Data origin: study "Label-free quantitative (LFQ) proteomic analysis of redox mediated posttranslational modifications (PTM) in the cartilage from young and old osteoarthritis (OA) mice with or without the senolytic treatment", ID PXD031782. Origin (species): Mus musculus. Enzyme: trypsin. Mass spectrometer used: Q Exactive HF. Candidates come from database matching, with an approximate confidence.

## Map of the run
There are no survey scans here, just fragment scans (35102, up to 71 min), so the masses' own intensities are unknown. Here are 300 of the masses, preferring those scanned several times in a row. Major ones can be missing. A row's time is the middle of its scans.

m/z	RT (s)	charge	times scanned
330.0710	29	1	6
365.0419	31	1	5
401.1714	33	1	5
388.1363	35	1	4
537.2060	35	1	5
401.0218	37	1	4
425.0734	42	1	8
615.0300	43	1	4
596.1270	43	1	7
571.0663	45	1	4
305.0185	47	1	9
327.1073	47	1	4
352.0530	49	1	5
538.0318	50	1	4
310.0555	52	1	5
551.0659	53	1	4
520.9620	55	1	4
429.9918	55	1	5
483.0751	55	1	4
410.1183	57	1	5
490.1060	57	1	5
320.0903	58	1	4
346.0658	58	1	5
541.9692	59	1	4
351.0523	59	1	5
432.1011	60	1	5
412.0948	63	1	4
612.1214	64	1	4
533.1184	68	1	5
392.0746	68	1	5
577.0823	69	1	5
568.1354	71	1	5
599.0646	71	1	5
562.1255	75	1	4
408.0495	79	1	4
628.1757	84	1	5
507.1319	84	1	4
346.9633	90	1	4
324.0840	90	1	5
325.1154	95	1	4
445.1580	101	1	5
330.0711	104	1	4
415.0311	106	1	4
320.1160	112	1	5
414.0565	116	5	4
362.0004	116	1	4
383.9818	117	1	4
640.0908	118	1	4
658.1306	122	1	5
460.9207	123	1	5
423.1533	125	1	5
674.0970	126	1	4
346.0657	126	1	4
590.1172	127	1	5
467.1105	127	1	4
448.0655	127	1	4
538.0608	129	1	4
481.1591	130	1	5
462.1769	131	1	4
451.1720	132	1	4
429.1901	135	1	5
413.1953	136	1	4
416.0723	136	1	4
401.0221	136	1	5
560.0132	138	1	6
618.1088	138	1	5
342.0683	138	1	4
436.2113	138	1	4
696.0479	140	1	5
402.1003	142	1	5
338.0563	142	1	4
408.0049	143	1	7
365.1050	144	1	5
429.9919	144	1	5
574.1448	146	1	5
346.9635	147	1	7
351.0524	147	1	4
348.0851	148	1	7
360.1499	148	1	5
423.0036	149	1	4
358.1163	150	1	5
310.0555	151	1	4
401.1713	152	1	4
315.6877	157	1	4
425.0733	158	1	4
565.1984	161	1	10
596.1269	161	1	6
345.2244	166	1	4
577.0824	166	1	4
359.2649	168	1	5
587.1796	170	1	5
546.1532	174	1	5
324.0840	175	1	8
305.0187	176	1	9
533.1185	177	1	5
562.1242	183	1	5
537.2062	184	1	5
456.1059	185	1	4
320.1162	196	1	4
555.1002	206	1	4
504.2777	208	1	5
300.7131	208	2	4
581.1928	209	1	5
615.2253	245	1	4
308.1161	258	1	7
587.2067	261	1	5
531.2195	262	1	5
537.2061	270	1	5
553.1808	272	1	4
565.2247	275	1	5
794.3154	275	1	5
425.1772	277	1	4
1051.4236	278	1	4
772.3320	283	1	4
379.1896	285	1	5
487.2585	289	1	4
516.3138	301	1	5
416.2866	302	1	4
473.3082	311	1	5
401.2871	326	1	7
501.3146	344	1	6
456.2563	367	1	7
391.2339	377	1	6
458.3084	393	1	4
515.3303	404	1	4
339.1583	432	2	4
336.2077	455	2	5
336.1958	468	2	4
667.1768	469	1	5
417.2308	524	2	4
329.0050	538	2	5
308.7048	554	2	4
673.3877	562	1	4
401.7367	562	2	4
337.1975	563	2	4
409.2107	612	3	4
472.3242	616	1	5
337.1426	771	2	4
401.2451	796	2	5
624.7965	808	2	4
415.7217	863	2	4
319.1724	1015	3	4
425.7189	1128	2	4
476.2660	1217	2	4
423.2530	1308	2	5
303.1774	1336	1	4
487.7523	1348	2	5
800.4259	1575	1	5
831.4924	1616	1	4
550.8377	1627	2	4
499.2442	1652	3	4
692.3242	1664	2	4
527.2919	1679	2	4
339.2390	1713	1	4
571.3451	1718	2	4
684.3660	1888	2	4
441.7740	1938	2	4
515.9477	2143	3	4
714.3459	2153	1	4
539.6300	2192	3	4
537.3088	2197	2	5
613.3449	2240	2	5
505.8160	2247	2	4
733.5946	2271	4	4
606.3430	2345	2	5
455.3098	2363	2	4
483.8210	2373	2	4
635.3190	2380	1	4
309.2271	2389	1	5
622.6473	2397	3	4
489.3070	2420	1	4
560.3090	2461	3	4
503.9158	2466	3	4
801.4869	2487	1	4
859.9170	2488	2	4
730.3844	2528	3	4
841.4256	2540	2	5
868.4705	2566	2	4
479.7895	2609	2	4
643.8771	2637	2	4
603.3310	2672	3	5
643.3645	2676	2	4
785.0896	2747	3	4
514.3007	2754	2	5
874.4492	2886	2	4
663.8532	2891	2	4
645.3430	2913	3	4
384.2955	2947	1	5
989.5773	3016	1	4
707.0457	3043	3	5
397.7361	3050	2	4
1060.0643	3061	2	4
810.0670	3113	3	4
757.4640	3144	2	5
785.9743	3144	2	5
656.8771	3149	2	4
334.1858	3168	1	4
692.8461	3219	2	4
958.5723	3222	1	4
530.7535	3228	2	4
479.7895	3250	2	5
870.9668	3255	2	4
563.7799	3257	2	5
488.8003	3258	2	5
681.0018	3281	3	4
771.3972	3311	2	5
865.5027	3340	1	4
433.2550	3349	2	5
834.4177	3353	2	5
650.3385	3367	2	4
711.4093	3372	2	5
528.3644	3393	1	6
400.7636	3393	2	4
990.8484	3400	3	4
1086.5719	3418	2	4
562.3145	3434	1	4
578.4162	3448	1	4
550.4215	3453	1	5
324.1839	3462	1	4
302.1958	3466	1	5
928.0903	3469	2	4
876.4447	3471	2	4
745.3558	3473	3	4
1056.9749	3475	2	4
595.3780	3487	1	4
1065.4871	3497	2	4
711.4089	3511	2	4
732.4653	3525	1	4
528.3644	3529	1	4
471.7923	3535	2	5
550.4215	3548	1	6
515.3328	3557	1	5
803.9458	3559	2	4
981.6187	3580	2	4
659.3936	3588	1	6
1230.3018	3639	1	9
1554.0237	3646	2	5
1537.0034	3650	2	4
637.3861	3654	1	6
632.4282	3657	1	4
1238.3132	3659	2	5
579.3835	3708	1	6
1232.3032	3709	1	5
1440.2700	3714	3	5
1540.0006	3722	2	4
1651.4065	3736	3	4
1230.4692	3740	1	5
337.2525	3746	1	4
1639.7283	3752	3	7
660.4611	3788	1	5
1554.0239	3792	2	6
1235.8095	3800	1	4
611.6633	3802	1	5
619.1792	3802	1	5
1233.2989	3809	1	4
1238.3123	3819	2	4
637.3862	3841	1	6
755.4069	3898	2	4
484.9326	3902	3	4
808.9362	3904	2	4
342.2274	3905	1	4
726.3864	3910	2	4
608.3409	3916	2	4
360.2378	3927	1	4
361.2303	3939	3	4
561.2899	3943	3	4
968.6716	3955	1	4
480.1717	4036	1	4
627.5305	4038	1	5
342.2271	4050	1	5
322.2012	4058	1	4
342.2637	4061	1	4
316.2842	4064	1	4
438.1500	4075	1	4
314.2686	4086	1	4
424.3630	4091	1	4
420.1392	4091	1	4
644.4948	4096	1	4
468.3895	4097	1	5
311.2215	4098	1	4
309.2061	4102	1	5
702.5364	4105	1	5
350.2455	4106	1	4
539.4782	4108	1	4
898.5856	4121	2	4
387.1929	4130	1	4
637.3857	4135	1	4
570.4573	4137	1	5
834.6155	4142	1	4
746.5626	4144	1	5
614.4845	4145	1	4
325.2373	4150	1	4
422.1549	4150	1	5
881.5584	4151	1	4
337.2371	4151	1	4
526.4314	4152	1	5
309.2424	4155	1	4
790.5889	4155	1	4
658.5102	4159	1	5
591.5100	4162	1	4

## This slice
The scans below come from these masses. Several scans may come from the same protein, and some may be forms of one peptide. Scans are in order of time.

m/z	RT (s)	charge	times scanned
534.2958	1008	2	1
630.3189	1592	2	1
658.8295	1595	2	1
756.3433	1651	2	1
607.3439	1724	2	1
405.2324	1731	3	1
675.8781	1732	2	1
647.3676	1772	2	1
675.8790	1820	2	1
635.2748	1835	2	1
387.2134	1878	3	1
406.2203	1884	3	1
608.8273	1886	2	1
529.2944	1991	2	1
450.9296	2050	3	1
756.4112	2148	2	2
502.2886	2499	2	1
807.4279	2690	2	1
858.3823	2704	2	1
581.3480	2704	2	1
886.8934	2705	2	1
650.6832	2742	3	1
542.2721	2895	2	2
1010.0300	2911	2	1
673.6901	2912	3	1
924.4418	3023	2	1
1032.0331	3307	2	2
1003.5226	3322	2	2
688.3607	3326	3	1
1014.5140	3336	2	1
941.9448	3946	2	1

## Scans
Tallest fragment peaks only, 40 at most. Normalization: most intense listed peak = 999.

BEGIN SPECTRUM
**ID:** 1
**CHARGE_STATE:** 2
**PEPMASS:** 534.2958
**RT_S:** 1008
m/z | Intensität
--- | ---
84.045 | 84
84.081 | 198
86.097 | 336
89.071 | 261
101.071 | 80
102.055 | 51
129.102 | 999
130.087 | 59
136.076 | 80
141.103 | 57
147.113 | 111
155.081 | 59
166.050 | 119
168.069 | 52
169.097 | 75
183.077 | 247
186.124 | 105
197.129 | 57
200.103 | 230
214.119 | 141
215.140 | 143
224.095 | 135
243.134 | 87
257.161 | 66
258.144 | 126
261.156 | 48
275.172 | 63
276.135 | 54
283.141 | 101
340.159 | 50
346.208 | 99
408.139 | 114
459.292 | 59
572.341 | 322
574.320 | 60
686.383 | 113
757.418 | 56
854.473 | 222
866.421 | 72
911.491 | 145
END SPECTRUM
Annotation: y1 at 147.113; y2 at 275.172; y5 at 572.341; y6 at 686.383; y7 at 757.418; y8 at 854.473; y9 at 911.491; b2 at 214.119; y1-NH3 at 130.087; y2-H2O at 257.161; y2-NH3 at 258.144; a1 at 129.102; a2 at 186.124; int PA-CO at 141.103; int GP at 155.081; int PA at 169.097; int PAN at 283.141; int GPAN at 340.159; imm(Q-NH3) at 84.045; imm(K-NH3) at 84.081; imm(L/I) at 86.097; imm(Q) at 101.071
Top hit: [+57.0215]-VGPANPSLQK, probability 85%

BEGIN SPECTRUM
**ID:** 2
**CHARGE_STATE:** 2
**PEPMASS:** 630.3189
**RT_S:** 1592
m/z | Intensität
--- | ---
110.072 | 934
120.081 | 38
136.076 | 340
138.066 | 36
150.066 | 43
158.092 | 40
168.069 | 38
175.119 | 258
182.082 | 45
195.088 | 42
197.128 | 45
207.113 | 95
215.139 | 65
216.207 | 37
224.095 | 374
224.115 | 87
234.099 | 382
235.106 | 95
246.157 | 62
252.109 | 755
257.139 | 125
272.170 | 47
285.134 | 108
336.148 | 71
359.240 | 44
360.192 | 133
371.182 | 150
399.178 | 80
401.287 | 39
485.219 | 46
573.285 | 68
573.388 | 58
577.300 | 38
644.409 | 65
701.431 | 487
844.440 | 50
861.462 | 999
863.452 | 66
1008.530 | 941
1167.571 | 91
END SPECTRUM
Annotation: y1 at 175.119; y2 at 246.157; y3 at 359.240; y6 at 644.409; y7 at 701.431; y8 at 861.462; y9 at 1008.530; b3 at 252.109; b4 at 399.178; y1-NH3 at 158.092; y8-NH3 at 844.440; b3-H2O at 234.099; a3 at 224.115; a4 at 371.182; int GH at 195.088; int TL-H2O at 197.128; int TL at 215.139; int HF-CO at 257.139; int HF at 285.134; imm(H) at 110.072; imm(F) at 120.081
Top hit: GGHFC[+57.0215]GATLIAR, probability 99%

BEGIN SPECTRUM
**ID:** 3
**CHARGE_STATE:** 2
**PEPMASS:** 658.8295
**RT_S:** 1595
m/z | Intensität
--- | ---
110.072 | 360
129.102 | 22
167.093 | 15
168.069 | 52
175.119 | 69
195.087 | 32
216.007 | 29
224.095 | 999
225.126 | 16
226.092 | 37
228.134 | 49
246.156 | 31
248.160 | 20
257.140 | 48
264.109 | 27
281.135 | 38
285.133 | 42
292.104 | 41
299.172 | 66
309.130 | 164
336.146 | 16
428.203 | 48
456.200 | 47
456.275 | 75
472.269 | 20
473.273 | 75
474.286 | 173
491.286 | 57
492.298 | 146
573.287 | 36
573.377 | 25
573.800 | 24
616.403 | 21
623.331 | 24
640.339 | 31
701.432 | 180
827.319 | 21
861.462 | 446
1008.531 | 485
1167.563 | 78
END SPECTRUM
Annotation: y1 at 175.119; y2 at 246.156; y5 at 573.377; y7 at 701.432; y8 at 861.462; y9 at 1008.531; b3 at 309.130; b4 at 456.200; b8-H2O at 827.319; a3 at 281.135; a4 at 428.203; imm(H) at 110.072
Top hit: GGH[+57.0215]FC[+57.0215]GATLIAR, probability 40% / [+57.0215]-GGHFC[+57.0215]GATLIAR, probability 30%

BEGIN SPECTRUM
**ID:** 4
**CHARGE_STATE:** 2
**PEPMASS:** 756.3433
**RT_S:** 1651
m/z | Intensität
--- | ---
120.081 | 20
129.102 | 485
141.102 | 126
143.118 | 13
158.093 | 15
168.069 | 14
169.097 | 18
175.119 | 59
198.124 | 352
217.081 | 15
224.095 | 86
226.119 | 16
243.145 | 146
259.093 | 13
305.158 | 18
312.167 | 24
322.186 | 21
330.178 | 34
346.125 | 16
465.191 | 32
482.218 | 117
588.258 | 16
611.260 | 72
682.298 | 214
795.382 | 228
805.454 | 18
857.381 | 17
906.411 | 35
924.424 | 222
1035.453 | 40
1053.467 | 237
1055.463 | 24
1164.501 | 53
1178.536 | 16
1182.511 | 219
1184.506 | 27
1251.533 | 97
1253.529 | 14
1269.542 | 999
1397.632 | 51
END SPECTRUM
Annotation: y1 at 175.119; y2 at 322.186; y3 at 482.218; y4 at 611.260; y5 at 682.298; y6 at 795.382; y7 at 924.424; y8 at 1053.467; y9 at 1182.511; y10 at 1269.542; y11 at 1397.632; b2 at 243.145; b3 at 330.178; b5 at 588.258; y1-NH3 at 158.093; y2-NH3 at 305.158; y3-NH3 at 465.191; y7-H2O at 906.411; y8-H2O at 1035.453; y9-H2O at 1164.501; y10-H2O at 1251.533; b2-NH3 at 226.119; b3-H2O at 312.167; int SE at 217.081; int EE at 259.093; int SEE at 346.125; imm(F) at 120.081
Top hit: [+57.0215]-GKSEEELAEC[+57.0215]FR, probability 90%

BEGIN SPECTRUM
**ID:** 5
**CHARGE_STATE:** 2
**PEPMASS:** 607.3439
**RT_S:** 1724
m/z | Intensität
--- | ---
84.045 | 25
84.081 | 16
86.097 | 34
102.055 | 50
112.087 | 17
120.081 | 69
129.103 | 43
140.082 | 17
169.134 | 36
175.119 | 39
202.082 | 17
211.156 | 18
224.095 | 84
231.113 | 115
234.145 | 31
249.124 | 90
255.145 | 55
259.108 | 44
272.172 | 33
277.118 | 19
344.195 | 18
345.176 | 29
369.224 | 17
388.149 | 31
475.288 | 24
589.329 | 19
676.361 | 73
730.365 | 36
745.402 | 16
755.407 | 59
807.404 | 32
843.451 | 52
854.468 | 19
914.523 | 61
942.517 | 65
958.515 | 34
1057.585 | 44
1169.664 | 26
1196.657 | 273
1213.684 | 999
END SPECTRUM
Annotation: y1 at 175.119; y2 at 272.172; y6 at 745.402; y8 at 958.515; y9 at 1057.585; b6 at 730.365; b7 at 843.451; b8 at 942.517; y2-NH3 at 255.145; a8 at 914.523; precursor at 1213.684; imm(L/I) at 86.097; imm(R-NH3) at 112.087
Top hit: RVNVC[+57.0215]TLVPR, probability 90%

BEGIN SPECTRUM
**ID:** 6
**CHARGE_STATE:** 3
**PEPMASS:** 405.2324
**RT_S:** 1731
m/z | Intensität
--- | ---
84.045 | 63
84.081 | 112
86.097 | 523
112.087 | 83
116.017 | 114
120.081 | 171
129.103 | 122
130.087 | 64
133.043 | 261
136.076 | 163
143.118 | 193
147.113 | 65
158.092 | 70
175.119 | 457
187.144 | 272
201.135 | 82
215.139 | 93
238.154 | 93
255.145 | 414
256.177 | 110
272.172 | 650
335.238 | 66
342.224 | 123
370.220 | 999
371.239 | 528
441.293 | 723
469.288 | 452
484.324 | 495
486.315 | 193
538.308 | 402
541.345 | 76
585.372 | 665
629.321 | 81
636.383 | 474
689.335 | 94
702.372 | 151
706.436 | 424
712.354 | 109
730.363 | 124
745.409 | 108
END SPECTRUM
Same neutral mass as scan 5, at another charge and at about the same time. The peaks in common include that scan's b6, y1, y2 and y6.
Annotation: y1 at 175.119; y2 at 272.172; y3 at 371.239; y4 at 484.324; y5 at 585.372; y6 at 745.409; b2 at 256.177; b3 at 370.220; b4 at 469.288; b5 at 629.321; b6 at 730.363; y1-NH3 at 158.092; y2-NH3 at 255.145; b2-NH3^2 at 120.081; b6-H2O at 712.354; a3 at 342.224; a4 at 441.293; a6 at 702.372; int TL-CO at 187.144; int TL at 215.139; imm(L/I) at 86.097; imm(R-NH3) at 112.087; imm(C(cam)) at 133.043
Top hit: RVNVC[+57.0215]TLVPR, probability 99%

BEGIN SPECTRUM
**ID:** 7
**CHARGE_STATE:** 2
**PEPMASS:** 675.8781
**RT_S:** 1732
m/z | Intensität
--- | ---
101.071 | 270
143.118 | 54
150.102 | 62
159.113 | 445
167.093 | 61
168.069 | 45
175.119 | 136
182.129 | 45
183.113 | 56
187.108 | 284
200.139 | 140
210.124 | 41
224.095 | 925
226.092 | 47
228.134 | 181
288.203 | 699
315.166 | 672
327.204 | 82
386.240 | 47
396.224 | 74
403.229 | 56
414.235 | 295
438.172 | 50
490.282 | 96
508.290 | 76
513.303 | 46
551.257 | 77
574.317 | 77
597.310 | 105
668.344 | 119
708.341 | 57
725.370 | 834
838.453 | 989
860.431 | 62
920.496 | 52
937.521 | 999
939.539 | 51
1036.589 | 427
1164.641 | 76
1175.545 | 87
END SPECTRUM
Annotation: y1 at 175.119; y2 at 288.203; y3 at 403.229; y4 at 597.310; y5 at 668.344; y6 at 725.370; y7 at 838.453; y8 at 937.521; y9 at 1036.589; y10 at 1164.641; b2 at 187.108; b3 at 315.166; b4 at 414.235; b5 at 513.303; y6-NH3 at 708.341; y8-NH3 at 920.496; y10-NH3^2 at 574.317; b4-H2O at 396.224; a2 at 159.113; a4 at 386.240; int VQ-CO at 200.139; int VQ at 228.134; int VQV at 327.204; int GAH[+57.0215]D at 438.172; imm(Q) at 101.071
Top hit: SVQVVLGAH[+57.0215]DLR, probability 75%

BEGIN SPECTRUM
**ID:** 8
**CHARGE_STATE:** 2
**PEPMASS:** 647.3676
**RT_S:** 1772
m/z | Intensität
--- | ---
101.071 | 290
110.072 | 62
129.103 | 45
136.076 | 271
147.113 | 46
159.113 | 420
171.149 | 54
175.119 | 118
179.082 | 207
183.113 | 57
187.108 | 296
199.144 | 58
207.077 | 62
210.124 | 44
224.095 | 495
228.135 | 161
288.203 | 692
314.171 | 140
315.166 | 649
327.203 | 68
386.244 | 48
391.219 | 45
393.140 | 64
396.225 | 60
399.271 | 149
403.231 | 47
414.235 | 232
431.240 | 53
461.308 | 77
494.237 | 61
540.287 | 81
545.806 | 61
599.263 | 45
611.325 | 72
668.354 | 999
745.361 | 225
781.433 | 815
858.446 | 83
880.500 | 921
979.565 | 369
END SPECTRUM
Annotation: y1 at 175.119; y2 at 288.203; y3 at 403.231; y4 at 540.287; y5 at 611.325; y6 at 668.354; y7 at 781.433; y7^2 at 391.219; y8 at 880.500; y9 at 979.565; b2 at 187.108; b3 at 315.166; b4 at 414.235; y10-NH3^2 at 545.806; b4-H2O at 396.225; a2 at 159.113; int VV-CO at 171.149; int VV at 199.144; int VQ at 228.135; int VQV at 327.203; imm(Q) at 101.071; imm(H) at 110.072
Top hit: SVQVVLGAHDLR, probability 99%

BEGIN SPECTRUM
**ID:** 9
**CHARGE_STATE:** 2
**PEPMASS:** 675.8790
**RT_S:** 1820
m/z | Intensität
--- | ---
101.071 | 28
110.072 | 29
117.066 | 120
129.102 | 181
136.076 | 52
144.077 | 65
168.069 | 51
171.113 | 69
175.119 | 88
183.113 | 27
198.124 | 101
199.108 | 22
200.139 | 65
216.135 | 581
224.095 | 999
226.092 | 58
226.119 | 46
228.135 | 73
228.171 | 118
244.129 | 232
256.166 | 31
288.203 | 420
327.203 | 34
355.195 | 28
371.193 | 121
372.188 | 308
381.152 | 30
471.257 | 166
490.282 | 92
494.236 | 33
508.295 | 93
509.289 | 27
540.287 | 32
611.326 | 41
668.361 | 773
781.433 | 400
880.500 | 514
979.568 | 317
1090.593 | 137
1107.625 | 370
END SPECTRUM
Compared with scan 8, this peptide measures about 57.02 Da heavier. Shared peaks include that scan's y1, y2, y4, y5, y7, y8 and y9. Shifted by that mass: that scan's b2 to 244.129, b3 to 372.188, b4 to 471.257.
Annotation: y1 at 175.119; y2 at 288.203; y4 at 540.287; y5 at 611.326; y7 at 781.433; y8 at 880.500; y9 at 979.568; y10 at 1107.625; b2 at 244.129; b3 at 372.188; b4 at 471.257; y10-NH3 at 1090.593; b2-H2O at 226.119; a1 at 117.066; a2 at 216.135; int LG at 171.113; int VQ-CO at 200.139; int VQ at 228.135; int VQV at 327.203; int GAHD at 381.152; imm(Q) at 101.071; imm(H) at 110.072
Top hit: [+57.0215]-SVQVVLGAHDLR, probability 60%

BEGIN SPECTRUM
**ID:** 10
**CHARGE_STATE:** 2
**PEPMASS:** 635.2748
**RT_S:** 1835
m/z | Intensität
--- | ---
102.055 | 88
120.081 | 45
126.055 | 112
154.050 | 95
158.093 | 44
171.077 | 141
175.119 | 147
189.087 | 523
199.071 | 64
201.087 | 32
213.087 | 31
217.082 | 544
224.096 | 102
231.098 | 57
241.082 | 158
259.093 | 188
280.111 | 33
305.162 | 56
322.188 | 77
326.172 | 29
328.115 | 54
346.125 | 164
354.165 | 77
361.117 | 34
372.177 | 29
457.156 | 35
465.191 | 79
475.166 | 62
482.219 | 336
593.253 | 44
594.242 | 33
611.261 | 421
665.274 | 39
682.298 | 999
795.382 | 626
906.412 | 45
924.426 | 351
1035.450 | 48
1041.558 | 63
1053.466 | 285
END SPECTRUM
Against scan 4, this peptide measures about 242.14 Da lighter. The peaks in common include scan 4's y1, y2, y3, y4, y5, y6, y7 and y8. Moved by the same mass: that scan's b5 to 346.125 (b3 here).
Annotation: y1 at 175.119; y2 at 322.188; y3 at 482.219; y4 at 611.261; y5 at 682.298; y6 at 795.382; y7 at 924.426; y8 at 1053.466; b2 at 217.082; b3 at 346.125; b4 at 475.166; y1-NH3 at 158.093; y2-NH3 at 305.162; y3-NH3 at 465.191; y4-H2O at 593.253; y5-NH3 at 665.274; y7-H2O at 906.412; y8-H2O at 1035.450; b2-H2O at 199.071; b3-H2O at 328.115; b4-H2O at 457.156; a2 at 189.087; int AE at 201.087; int EE-CO at 231.098; int EE-H2O at 241.082; int EE at 259.093; int EEL-H2O at 354.165; int AEC[+57.0215] at 361.117; int EEL at 372.177; imm(E) at 102.055; imm(F) at 120.081
Top hit: SEEELAEC[+57.0215]FR, probability 99%

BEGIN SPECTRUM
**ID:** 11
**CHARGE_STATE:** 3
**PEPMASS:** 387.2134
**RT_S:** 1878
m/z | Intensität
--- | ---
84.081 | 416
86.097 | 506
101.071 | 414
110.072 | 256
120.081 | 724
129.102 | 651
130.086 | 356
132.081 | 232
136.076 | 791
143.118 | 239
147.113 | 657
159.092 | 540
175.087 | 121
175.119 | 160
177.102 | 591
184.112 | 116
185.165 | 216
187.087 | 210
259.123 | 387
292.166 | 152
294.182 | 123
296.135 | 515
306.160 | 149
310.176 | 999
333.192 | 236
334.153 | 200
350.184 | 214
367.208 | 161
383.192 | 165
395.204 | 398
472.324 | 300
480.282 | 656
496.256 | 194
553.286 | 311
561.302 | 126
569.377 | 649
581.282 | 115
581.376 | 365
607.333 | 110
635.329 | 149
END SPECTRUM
Annotation: y1 at 147.113; y2 at 310.176; y4 at 480.282; b3 at 296.135; b4 at 395.204; b5 at 581.282; y1-H2O at 129.102; y1-NH3 at 130.086; y2-H2O at 292.166; a4 at 367.208; a5 at 553.286; imm(K-NH3) at 84.081; imm(L/I) at 86.097; imm(H) at 110.072; imm(Y) at 136.076; imm(W) at 159.092
Top hit: GTHVWVGLYK, probability 99%

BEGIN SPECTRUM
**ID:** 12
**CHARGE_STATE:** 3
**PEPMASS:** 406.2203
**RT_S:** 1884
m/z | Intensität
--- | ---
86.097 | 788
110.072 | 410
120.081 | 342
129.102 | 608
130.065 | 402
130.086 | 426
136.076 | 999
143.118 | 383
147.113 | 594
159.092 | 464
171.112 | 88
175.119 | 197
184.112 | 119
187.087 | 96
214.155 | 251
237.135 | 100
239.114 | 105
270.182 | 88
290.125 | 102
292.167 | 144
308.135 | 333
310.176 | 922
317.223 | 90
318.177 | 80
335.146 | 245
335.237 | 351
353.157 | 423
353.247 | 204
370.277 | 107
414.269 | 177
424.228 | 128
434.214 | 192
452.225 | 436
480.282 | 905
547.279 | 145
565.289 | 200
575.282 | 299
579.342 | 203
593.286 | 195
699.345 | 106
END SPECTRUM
Relative to scan 11, the neutral mass is about 57.02 Da heavier. Recurring here: that scan's y1, y2 and y4. Shifted by that mass: scan 11's b3 to 353.157, b4 to 452.225.
Annotation: y1 at 147.113; y2 at 310.176; y4 at 480.282; b3 at 353.157; b4 at 452.225; y1-H2O at 129.102; y1-NH3 at 130.086; y2-H2O at 292.167; b3-H2O at 335.146; b4-H2O at 434.214; a4 at 424.228; int GL-CO at 143.118; int GL at 171.112; int HV at 237.135; int TH at 239.114; int VGL at 270.182; imm(L/I) at 86.097; imm(H) at 110.072; imm(Y) at 136.076; imm(W) at 159.092
Top hit: [+57.0215]-GTHVWVGLYK, probability 60% / GTH[+57.0215]VWVGLYK, probability 15%

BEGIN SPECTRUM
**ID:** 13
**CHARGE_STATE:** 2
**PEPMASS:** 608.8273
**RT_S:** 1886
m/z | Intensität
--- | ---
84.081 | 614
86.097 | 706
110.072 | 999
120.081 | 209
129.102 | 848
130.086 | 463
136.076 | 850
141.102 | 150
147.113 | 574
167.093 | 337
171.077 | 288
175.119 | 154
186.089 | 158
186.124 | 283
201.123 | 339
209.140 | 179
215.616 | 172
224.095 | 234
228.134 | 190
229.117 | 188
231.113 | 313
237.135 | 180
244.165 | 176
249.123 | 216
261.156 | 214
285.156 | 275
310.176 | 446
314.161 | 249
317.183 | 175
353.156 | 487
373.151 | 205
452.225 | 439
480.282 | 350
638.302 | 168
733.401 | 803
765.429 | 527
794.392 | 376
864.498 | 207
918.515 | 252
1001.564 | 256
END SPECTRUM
Relative to scan 11, the neutral mass is about 57.02 Da heavier. Recurring here: that scan's y1, y2 and y4. Moved by the same mass: scan 11's b3 to 353.156, b4 to 452.225, b5 to 638.302.
Annotation: y1 at 147.113; y2 at 310.176; y4 at 480.282; y6 at 765.429; y7 at 864.498; y8 at 1001.564; b3 at 353.156; b4 at 452.225; b5 at 638.302; b7 at 794.392; y1-H2O at 129.102; y1-NH3 at 130.086; int HV-CO at 209.140; int HV at 237.135; imm(K-NH3) at 84.081; imm(L/I) at 86.097; imm(H) at 110.072; imm(Y) at 136.076
Top hit: [+57.0215]-GTHVWVGLYK, probability 65% / GTH[+57.0215]VWVGLYK, probability 5%

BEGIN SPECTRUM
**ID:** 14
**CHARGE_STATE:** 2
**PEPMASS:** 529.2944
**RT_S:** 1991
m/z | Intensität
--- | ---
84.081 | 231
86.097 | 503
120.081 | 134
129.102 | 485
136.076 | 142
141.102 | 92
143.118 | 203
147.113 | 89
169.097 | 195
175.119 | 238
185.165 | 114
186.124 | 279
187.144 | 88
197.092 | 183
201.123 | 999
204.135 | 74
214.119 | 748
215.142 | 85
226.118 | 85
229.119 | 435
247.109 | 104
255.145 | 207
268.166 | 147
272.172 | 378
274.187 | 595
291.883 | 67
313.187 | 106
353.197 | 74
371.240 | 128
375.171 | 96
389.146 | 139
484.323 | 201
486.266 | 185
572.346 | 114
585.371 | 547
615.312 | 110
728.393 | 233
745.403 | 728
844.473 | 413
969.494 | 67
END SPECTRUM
Compared with scan 5, the neutral mass is about 156.10 Da lighter. Shared peaks include that scan's y1, y2 and y6.
Annotation: y1 at 175.119; y2 at 272.172; y3 at 371.240; y4 at 484.323; y5 at 585.371; y6 at 745.403; y7 at 844.473; b2 at 214.119; b3 at 313.187; y2-NH3 at 255.145; b2-NH3 at 197.092; a2 at 186.124; int C[+57.0215]TL at 375.171; imm(L/I) at 86.097
Top hit: VNVC[+57.0215]TLVPR, probability 99%

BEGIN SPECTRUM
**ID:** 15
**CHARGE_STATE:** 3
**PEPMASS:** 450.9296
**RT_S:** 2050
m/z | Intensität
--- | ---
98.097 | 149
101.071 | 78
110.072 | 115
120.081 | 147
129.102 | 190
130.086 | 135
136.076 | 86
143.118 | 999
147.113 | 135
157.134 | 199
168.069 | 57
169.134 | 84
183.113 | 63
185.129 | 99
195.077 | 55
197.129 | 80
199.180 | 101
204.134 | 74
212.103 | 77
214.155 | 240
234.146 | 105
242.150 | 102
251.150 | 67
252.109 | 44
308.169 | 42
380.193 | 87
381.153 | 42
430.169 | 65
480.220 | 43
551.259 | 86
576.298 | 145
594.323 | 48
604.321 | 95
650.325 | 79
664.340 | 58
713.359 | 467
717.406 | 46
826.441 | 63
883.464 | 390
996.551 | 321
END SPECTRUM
Annotation: y1 at 147.113; y2 at 234.146; y5 at 576.298; y6 at 713.359; y7 at 826.441; y8 at 883.464; y9 at 996.551; b2 at 242.150; y1-H2O at 129.102; y1-NH3 at 130.086; b11-NH3^2 at 594.323; a1 at 143.118; a2 at 214.155; int AI-CO at 157.134; int AI at 185.129; int IH at 251.150; int HN at 252.109; int GIH at 308.169; int HNE at 381.153; int HNEV at 480.220; imm(H) at 110.072
Top hit: [+57.0215]-LAILGIHNEVSK, probability 70%

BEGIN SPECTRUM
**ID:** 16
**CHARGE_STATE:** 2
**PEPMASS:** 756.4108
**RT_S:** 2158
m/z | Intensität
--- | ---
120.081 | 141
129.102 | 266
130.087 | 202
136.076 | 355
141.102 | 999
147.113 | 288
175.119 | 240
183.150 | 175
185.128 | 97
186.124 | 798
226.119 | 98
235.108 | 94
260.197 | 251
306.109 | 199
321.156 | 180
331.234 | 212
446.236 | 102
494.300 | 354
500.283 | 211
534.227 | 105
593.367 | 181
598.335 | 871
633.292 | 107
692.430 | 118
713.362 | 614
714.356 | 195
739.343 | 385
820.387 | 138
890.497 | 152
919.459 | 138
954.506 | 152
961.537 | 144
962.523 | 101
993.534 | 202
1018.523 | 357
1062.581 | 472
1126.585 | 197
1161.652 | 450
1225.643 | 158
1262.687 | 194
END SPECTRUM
Annotation: y1 at 147.113; y2 at 260.197; y3 at 331.234; y4 at 494.300; y5 at 593.367; y6 at 692.430; y8 at 954.506; y10 at 1126.585; y11 at 1225.643; b1 at 186.124; b7 at 820.387; b8 at 919.459; b9 at 1018.523; y1-H2O at 129.102; y1-NH3 at 130.087; y8-CH4SO at 890.497; y9-CH4SO at 961.537; y10-CH4SO at 1062.581; y11-CH4SO at 1161.652; imm(Y) at 136.076
Top hit: [+57.0215]-KTVTAM[+15.9949]DVVYALK, probability 55% / K[+57.0215]TVTAM[+15.9949]DVVYALK, probability 30%

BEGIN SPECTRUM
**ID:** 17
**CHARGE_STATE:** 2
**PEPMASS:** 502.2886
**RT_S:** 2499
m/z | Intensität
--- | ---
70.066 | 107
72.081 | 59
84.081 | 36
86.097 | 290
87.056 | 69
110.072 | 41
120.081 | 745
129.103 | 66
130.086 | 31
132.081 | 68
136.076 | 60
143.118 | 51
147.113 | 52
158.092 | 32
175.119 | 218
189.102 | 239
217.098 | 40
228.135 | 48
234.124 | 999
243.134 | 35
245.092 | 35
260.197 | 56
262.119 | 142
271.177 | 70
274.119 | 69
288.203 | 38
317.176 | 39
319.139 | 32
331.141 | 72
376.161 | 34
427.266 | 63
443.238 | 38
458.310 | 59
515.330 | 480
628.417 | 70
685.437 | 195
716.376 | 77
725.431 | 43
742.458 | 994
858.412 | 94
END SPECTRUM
Annotation: y1 at 175.119; y2 at 288.203; y4 at 458.310; y5 at 515.330; y6 at 628.417; y7 at 685.437; y8 at 742.458; b2 at 262.119; b3 at 319.139; b4 at 376.161; b8 at 716.376; y1-NH3 at 158.092; y2-NH3 at 271.177; y8-NH3 at 725.431; a1 at 87.056; a2 at 234.124; int GGI at 228.135; imm(L/I) at 86.097; imm(F) at 120.081
Top hit: [+57.0215]-GFGGIGGILR, probability 65%

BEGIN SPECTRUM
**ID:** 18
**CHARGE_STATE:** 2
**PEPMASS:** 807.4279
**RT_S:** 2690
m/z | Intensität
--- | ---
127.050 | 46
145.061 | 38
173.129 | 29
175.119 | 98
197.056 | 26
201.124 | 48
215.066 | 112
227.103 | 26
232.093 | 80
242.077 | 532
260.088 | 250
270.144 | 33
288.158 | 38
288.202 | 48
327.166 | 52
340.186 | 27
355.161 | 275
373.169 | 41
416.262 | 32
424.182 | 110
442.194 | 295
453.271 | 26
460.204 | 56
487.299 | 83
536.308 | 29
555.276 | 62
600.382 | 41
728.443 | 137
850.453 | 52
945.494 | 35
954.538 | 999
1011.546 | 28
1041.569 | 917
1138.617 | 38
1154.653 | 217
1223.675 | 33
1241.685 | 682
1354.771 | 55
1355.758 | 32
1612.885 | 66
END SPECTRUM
Annotation: y1 at 175.119; y2 at 288.202; y3 at 416.262; y4 at 487.299; y5 at 600.382; y6 at 728.443; y8 at 954.538; y9 at 1041.569; y10 at 1154.653; y11 at 1241.685; y12 at 1354.771; b2 at 260.088; b3 at 373.169; b4 at 460.204; y11-H2O at 1223.675; b2-H2O at 242.077; b3-H2O at 355.161; b4-H2O at 442.194; b5-H2O at 555.276; a1 at 145.061; a2 at 232.093; int SI-CO at 173.129; int SI at 201.124; int PE at 227.103; int SIS-H2O at 270.144; int SIS at 288.158
Top hit: [+57.0215]-DSISLSPEQLAQLR, probability 70%

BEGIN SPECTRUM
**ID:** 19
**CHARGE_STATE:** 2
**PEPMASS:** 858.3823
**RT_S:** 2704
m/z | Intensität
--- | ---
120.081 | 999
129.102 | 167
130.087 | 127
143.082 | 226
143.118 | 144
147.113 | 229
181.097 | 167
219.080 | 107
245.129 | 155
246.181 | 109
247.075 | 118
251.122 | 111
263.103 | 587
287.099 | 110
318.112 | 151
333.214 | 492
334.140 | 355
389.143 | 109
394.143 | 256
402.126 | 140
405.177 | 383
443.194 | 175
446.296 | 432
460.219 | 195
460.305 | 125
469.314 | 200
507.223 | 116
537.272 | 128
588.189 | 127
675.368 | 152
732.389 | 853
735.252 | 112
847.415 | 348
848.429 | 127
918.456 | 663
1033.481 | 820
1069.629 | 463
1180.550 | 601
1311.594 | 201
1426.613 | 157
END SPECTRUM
Annotation: y1 at 147.113; y2 at 246.181; y3 at 333.214; y4 at 446.296; y7 at 675.368; y8 at 732.389; y9 at 847.415; y10 at 918.456; y11 at 1033.481; y12 at 1180.550; y13 at 1311.594; y14 at 1426.613; b2 at 143.082; b4 at 405.177; y1-H2O at 129.102; y1-NH3 at 130.087; int DM-CO at 219.080; int DM at 247.075; int FD at 263.103; int DGGG at 287.099; int AFD at 334.140; int FDM at 394.143; imm(F) at 120.081
Top hit: AAFDMFDADGGGDISVK, probability 99%

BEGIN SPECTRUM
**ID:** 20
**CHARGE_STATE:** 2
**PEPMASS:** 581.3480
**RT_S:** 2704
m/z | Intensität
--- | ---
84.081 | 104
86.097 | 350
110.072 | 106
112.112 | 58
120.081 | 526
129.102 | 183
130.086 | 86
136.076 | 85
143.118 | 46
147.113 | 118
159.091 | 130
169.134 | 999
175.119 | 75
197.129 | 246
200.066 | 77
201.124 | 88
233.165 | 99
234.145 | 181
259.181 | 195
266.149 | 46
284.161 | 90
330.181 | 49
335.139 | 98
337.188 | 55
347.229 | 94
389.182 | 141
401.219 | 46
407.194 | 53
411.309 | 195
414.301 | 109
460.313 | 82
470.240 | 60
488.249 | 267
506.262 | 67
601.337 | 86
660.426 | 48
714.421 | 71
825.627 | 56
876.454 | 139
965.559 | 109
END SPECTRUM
Annotation: y1 at 147.113; y2 at 234.145; y3 at 347.229; y4 at 460.313; y6 at 660.426; y9 at 965.559; b2 at 197.129; b3 at 284.161; y1-H2O at 129.102; y1-NH3 at 130.086; b3-H2O at 266.149; b4-H2O at 337.188; a2 at 169.134; int TV at 201.124; int SAFT at 407.194; imm(K-NH3) at 84.081; imm(L/I) at 86.097; imm(F) at 120.081
Top hit: PVSAFTVILSK, probability 99%

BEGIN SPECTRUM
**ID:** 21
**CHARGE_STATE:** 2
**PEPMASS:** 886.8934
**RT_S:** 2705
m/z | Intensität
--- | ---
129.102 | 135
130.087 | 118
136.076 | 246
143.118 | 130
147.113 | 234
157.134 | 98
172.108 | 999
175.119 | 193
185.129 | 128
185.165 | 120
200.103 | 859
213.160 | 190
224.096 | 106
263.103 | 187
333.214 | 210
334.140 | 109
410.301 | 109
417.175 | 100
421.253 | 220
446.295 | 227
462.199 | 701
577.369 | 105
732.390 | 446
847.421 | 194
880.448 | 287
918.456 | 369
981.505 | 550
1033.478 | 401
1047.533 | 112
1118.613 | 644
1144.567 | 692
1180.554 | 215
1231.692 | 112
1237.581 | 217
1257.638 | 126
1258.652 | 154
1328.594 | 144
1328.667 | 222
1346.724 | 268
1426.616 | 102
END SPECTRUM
Against scan 19, the neutral mass is about 57.02 Da heavier. Shared peaks include that scan's y3, y4, y8, y9, y10, y11, y12 and y14. Shifted by that mass: that scan's b2 to 200.103, b4 to 462.199.
Annotation: y1 at 147.113; y3 at 333.214; y4 at 446.295; y8 at 732.390; y9 at 847.421; y10 at 918.456; y11 at 1033.478; y12 at 1180.554; y14 at 1426.616; b2 at 200.103; b4 at 462.199; y1-H2O at 129.102; y1-NH3 at 130.087; a2 at 172.108; int FD at 263.103; int AFD at 334.140
Top hit: [+57.0215]-AAFDMFDADGGGDISVK, probability 70%

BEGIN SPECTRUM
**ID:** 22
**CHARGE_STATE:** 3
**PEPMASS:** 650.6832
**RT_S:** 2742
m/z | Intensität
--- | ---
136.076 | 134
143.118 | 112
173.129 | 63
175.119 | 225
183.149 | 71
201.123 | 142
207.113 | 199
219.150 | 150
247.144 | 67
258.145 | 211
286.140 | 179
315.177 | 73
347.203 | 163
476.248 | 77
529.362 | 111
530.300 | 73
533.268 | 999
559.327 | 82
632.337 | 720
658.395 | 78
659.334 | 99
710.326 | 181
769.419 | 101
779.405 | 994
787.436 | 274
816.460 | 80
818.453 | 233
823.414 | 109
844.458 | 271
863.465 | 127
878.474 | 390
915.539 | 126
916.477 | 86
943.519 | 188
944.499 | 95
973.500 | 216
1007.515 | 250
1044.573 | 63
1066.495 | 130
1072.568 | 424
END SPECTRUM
Annotation: nothing assigned
Top hit: unidentified

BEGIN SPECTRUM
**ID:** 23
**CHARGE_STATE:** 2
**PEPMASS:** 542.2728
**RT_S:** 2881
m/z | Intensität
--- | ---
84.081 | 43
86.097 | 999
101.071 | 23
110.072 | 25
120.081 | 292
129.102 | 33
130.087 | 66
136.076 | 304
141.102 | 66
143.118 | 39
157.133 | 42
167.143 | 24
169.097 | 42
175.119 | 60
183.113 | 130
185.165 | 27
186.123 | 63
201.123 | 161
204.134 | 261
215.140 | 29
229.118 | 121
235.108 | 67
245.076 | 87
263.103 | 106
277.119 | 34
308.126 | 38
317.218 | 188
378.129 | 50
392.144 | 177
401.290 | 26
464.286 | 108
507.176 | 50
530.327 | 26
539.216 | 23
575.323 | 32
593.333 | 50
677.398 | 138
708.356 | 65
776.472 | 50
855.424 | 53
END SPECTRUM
Annotation: nothing assigned
Top hit: unidentified

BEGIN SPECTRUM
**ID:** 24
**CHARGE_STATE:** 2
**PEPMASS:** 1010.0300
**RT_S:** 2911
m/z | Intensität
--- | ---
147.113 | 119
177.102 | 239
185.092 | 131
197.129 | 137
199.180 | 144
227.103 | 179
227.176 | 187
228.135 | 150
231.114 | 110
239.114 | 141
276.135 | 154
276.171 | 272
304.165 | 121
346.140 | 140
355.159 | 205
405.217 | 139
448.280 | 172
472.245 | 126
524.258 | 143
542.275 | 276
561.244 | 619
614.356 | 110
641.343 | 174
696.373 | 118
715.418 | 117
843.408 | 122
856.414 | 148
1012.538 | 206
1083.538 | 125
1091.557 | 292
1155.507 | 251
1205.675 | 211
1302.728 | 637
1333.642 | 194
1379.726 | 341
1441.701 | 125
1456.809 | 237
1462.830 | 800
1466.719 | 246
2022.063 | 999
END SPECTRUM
Annotation: y1 at 147.113; y4 at 448.280; b2 at 304.165; b3 at 405.217; b4 at 542.275; b5 at 641.343; b7 at 843.408; b4-H2O at 524.258; b10-H2O at 1155.507; a1 at 177.102; a2 at 276.171
Top hit: [+57.0215]-FVTHVSDWGSLATISTIK, probability 40%

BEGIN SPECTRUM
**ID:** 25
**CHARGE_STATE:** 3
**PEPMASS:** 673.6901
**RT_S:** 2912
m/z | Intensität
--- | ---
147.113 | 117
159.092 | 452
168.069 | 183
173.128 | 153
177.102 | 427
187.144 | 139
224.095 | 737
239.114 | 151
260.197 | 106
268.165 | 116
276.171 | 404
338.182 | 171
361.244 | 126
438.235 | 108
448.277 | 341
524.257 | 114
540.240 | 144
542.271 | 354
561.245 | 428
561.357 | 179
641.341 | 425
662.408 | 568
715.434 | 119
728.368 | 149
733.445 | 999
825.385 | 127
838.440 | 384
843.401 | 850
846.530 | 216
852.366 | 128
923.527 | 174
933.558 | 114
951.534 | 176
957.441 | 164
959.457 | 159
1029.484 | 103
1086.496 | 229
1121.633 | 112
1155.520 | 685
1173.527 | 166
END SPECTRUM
Annotation: y1 at 147.113; y2 at 260.197; y3 at 361.244; y4 at 448.277; y5 at 561.357; y6 at 662.408; y7 at 733.445; y8 at 846.530; y9 at 933.558; b4 at 542.271; b5 at 641.341; b6 at 728.368; b7 at 843.401; b8 at 1029.484; b9 at 1086.496; b10 at 1173.527; y7-H2O at 715.434; b4-H2O at 524.257; b7-H2O at 825.385; b10-H2O at 1155.520; a1 at 177.102; a2 at 276.171; int TH at 239.114; int VTH at 338.182; imm(W) at 159.092
Top hit: [+57.0215]-FVTHVSDWGSLATISTIK, probability 60% / FVTH[+57.0215]VSDWGSLATISTIK, probability 10%

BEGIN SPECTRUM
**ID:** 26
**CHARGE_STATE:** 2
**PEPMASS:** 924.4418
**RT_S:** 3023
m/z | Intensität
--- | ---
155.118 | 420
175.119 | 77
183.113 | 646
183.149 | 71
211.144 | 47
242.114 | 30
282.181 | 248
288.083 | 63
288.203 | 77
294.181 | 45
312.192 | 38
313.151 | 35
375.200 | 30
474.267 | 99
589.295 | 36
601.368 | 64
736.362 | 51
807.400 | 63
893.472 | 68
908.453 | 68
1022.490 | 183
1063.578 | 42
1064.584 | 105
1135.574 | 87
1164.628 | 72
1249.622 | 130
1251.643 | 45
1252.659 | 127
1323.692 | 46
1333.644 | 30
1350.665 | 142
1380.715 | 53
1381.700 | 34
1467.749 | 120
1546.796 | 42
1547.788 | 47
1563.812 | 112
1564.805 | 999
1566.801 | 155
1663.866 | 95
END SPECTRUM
Annotation: y1 at 175.119; y3 at 375.200; y4 at 474.267; y5 at 589.295; y6 at 736.362; y7 at 807.400; y8 at 908.453; y9 at 1022.490; y10 at 1135.574; y11 at 1249.622; y12 at 1350.665; b2 at 288.083; y12-NH3 at 1333.644; int PLT-H2O at 294.181; int PLT at 312.192
Top hit: [+57.0215]-DDPLTNLNTAFDVAER, probability 65% / DD[+57.0215]PLTNLNTAFDVAER, probability 5%

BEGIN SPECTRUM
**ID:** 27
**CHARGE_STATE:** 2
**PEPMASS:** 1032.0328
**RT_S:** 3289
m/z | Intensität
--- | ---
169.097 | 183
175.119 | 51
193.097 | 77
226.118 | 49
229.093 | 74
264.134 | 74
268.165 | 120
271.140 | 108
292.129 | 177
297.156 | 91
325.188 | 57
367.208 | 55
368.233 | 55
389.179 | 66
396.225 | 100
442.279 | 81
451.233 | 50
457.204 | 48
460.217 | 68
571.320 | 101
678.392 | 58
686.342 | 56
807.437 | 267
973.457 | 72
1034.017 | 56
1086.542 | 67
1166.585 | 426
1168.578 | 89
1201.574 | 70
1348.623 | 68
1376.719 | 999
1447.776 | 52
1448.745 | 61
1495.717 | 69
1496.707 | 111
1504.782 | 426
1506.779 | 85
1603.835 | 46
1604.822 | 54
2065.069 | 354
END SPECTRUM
Annotation: y1 at 175.119; y5 at 678.392; y6 at 807.437; y9 at 1166.585; y11 at 1376.719; y13 at 1504.782; y14 at 1603.835; b2 at 292.129; b3 at 389.179; b4 at 460.217; a2 at 264.134; int PA at 169.097; int GAP at 226.118; int PAV at 268.165; int PAVG at 325.188; int PAVGA at 396.225
Top hit: [+57.0215]-AYPAVGAPIPFDEILYNR, probability 70%

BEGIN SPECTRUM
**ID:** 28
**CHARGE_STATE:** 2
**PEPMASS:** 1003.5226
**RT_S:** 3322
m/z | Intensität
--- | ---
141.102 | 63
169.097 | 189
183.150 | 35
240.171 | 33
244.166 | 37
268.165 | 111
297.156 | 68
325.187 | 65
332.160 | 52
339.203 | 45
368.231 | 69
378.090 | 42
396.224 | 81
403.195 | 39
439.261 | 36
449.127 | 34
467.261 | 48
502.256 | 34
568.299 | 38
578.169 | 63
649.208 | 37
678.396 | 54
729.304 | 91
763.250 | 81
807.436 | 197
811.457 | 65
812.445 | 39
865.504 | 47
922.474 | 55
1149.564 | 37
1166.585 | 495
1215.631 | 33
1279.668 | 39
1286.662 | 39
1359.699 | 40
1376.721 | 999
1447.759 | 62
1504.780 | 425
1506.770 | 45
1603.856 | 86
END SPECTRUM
Annotation: y5 at 678.396; y6 at 807.436; y9 at 1166.585; y10 at 1279.668; y11 at 1376.721; y12 at 1447.759; y13 at 1504.780; y14 at 1603.856; b3 at 332.160; b4 at 403.195; y9-NH3 at 1149.564; y11-NH3 at 1359.699; int PA-CO at 141.102; int PA at 169.097; int PAV at 268.165; int PAVG at 325.187; int GAPI at 339.203; int PAVGA at 396.224
Top hit: AYPAVGAPIPFDEILYNR, probability 98%

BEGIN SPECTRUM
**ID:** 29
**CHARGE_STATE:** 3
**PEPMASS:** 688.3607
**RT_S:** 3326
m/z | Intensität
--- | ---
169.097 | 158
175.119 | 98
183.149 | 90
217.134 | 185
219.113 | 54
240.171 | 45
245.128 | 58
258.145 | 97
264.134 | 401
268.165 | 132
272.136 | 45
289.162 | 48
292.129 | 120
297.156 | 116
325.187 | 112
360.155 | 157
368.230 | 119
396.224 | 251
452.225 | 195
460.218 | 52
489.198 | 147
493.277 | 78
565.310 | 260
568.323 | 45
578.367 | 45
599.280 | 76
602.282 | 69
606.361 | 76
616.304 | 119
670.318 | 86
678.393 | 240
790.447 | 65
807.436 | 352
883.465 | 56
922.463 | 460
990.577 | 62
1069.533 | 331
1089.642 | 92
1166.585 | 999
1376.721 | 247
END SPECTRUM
Against scan 28, this peptide measures about 57.03 Da heavier. Shared peaks include that scan's y5, y6, y9 and y11. Moved by the same mass: that scan's b4 to 460.218.
Annotation: y1 at 175.119; y2 at 289.162; y3 at 452.225; y4 at 565.310; y5 at 678.393; y6 at 807.436; y7 at 922.463; y8 at 1069.533; y9 at 1166.585; y11 at 1376.721; b2 at 292.129; b4 at 460.218; b6 at 616.304; y2-NH3 at 272.136; a2 at 264.134; int PA at 169.097; int PF-CO at 217.134; int PF at 245.128; int PAV at 268.165; int PAVG at 325.187; int PFD at 360.155; int PAVGA at 396.224; int PFDE at 489.198; int PAVGAP at 493.277; int PFDEI at 602.282
Top hit: [+57.0215]-AYPAVGAPIPFDEILYNR, probability 65%

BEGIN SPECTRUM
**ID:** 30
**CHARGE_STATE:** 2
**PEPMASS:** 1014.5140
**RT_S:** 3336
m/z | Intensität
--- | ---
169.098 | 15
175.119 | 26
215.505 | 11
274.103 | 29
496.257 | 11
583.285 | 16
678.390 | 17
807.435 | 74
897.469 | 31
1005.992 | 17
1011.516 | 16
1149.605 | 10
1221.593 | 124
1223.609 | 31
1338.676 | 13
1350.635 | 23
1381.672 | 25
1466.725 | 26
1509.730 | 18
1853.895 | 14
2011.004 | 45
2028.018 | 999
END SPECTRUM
Annotation: y1 at 175.119; y5 at 678.390; y6 at 807.435; y16^2 at 897.469; b12 at 1221.593; b13 at 1350.635; b17 at 1853.895; y11-NH3 at 1381.672; y13-NH3 at 1509.730; precursor-NH3^2 at 1005.992; precursor at 2028.018
Top hit: AYPAVGAPIPFDEILYNR + a sodium ion in place of a proton (+21.982 Da) (site open), probability 40%

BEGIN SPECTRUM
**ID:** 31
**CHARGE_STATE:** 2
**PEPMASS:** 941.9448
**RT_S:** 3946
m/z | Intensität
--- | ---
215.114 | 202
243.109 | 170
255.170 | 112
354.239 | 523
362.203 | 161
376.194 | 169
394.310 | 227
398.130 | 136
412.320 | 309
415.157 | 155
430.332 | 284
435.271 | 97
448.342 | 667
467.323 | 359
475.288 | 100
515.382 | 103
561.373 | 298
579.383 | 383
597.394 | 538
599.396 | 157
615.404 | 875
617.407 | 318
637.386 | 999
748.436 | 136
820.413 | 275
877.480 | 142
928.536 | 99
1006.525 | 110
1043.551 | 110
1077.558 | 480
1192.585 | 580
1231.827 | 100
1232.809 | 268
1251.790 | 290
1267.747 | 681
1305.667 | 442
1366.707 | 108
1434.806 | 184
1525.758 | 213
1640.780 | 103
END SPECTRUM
Annotation: y3 at 435.271; y6 at 748.436; y7 at 877.480; y8 at 1006.525; y9 at 1077.558; y10 at 1192.585; y11 at 1305.667; y13 at 1525.758; y14 at 1640.780; b2 at 243.109; b4 at 415.157; b4-NH3 at 398.130; a2 at 215.114
Top hit: [+57.0215]-NADGYIDAEELAEIFR, probability 50%

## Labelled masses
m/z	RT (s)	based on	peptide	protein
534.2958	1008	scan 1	[+57.0215]-VGPANPSLQK	Ca1
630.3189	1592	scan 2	GGHFC[+57.0215]GATLIAR	Elane
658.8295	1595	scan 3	GGH[+57.0215]FC[+57.0215]GATLIAR (only a guess)	Elane, if the peptide is right
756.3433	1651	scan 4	[+57.0215]-GKSEEELAEC[+57.0215]FR	Tnnc2
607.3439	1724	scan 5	RVNVC[+57.0215]TLVPR	Elane
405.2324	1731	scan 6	RVNVC[+57.0215]TLVPR	Elane
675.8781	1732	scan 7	SVQVVLGAH[+57.0215]DLR (uncertain)	Elane, if the peptide is right
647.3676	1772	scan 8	SVQVVLGAHDLR	Elane
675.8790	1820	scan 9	[+57.0215]-SVQVVLGAHDLR (uncertain)	Elane, if the peptide is right
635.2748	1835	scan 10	SEEELAEC[+57.0215]FR	Tnnc2
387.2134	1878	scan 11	GTHVWVGLYK	Col10a1
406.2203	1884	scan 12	[+57.0215]-GTHVWVGLYK (uncertain)	Col10a1, if the peptide is right
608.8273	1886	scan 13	[+57.0215]-GTHVWVGLYK (uncertain)	Col10a1, if the peptide is right
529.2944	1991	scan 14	VNVC[+57.0215]TLVPR	Elane
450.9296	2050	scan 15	[+57.0215]-LAILGIHNEVSK (uncertain)	Actn1, if the peptide is right
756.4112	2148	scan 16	[+57.0215]-KTVTAM[+15.9949]DVVYALK (site uncertain)	H4c1
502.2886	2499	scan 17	[+57.0215]-GFGGIGGILR (uncertain)	Etf1, if the peptide is right
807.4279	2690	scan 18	[+57.0215]-DSISLSPEQLAQLR (uncertain)	Ca1, if the peptide is right
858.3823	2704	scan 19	AAFDMFDADGGGDISVK	Tnnc2
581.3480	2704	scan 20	PVSAFTVILSK	Col10a1
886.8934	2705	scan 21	[+57.0215]-AAFDMFDADGGGDISVK (uncertain)	Tnnc2, if the peptide is right
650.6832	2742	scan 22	unlabelled	-
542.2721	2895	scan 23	unlabelled	-
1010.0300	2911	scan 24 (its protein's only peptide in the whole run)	[+57.0215]-FVTHVSDWGSLATISTIK (only a guess)	Creg1, if the peptide is right (rests on one peptide)
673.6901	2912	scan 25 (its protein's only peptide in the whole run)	[+57.0215]-FVTHVSDWGSLATISTIK (uncertain)	Creg1, if the peptide is right (rests on one peptide)
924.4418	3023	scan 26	[+57.0215]-DDPLTNLNTAFDVAER (uncertain)	Actn1, if the peptide is right
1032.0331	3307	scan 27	[+57.0215]-AYPAVGAPIPFDEILYNR (uncertain)	Col10a1, if the peptide is right
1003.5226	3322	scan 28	AYPAVGAPIPFDEILYNR	Col10a1
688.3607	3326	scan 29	[+57.0215]-AYPAVGAPIPFDEILYNR (uncertain)	Col10a1, if the peptide is right
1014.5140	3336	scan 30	AYPAVGAPIPFDEILYNR, carrying a sodium ion in place of a proton (+21.982 Da) at an undetermined site (only a guess)	Col10a1, if the peptide is right
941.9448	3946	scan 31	[+57.0215]-NADGYIDAEELAEIFR (uncertain)	Tnnc2, if the peptide is right

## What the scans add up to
- Scans 2, 5, 6, 8 and 14: 4 peptides of Neutrophil elastase (Elane, Q3UP87). These scans cover residues 50-61, 78-89 and 183-192 of its 265 residues. Scans 3, 7 and 9 may belong here too.
- Scans 4, 10 and 19: 3 peptides of Troponin C, skeletal muscle (Tnnc2, P20801). These scans cover residues 22-38 and 90-101 of its 160 residues. Scans 21 and 31 may belong here too.
- Scans 11, 20 and 28: 3 peptides of Collagen alpha-1(X) chain (Col10a1, Q05306). These scans cover residues 550-578 and 607-616 of its 680 residues. Scans 12, 13, 27, 29 and 30 may belong here too.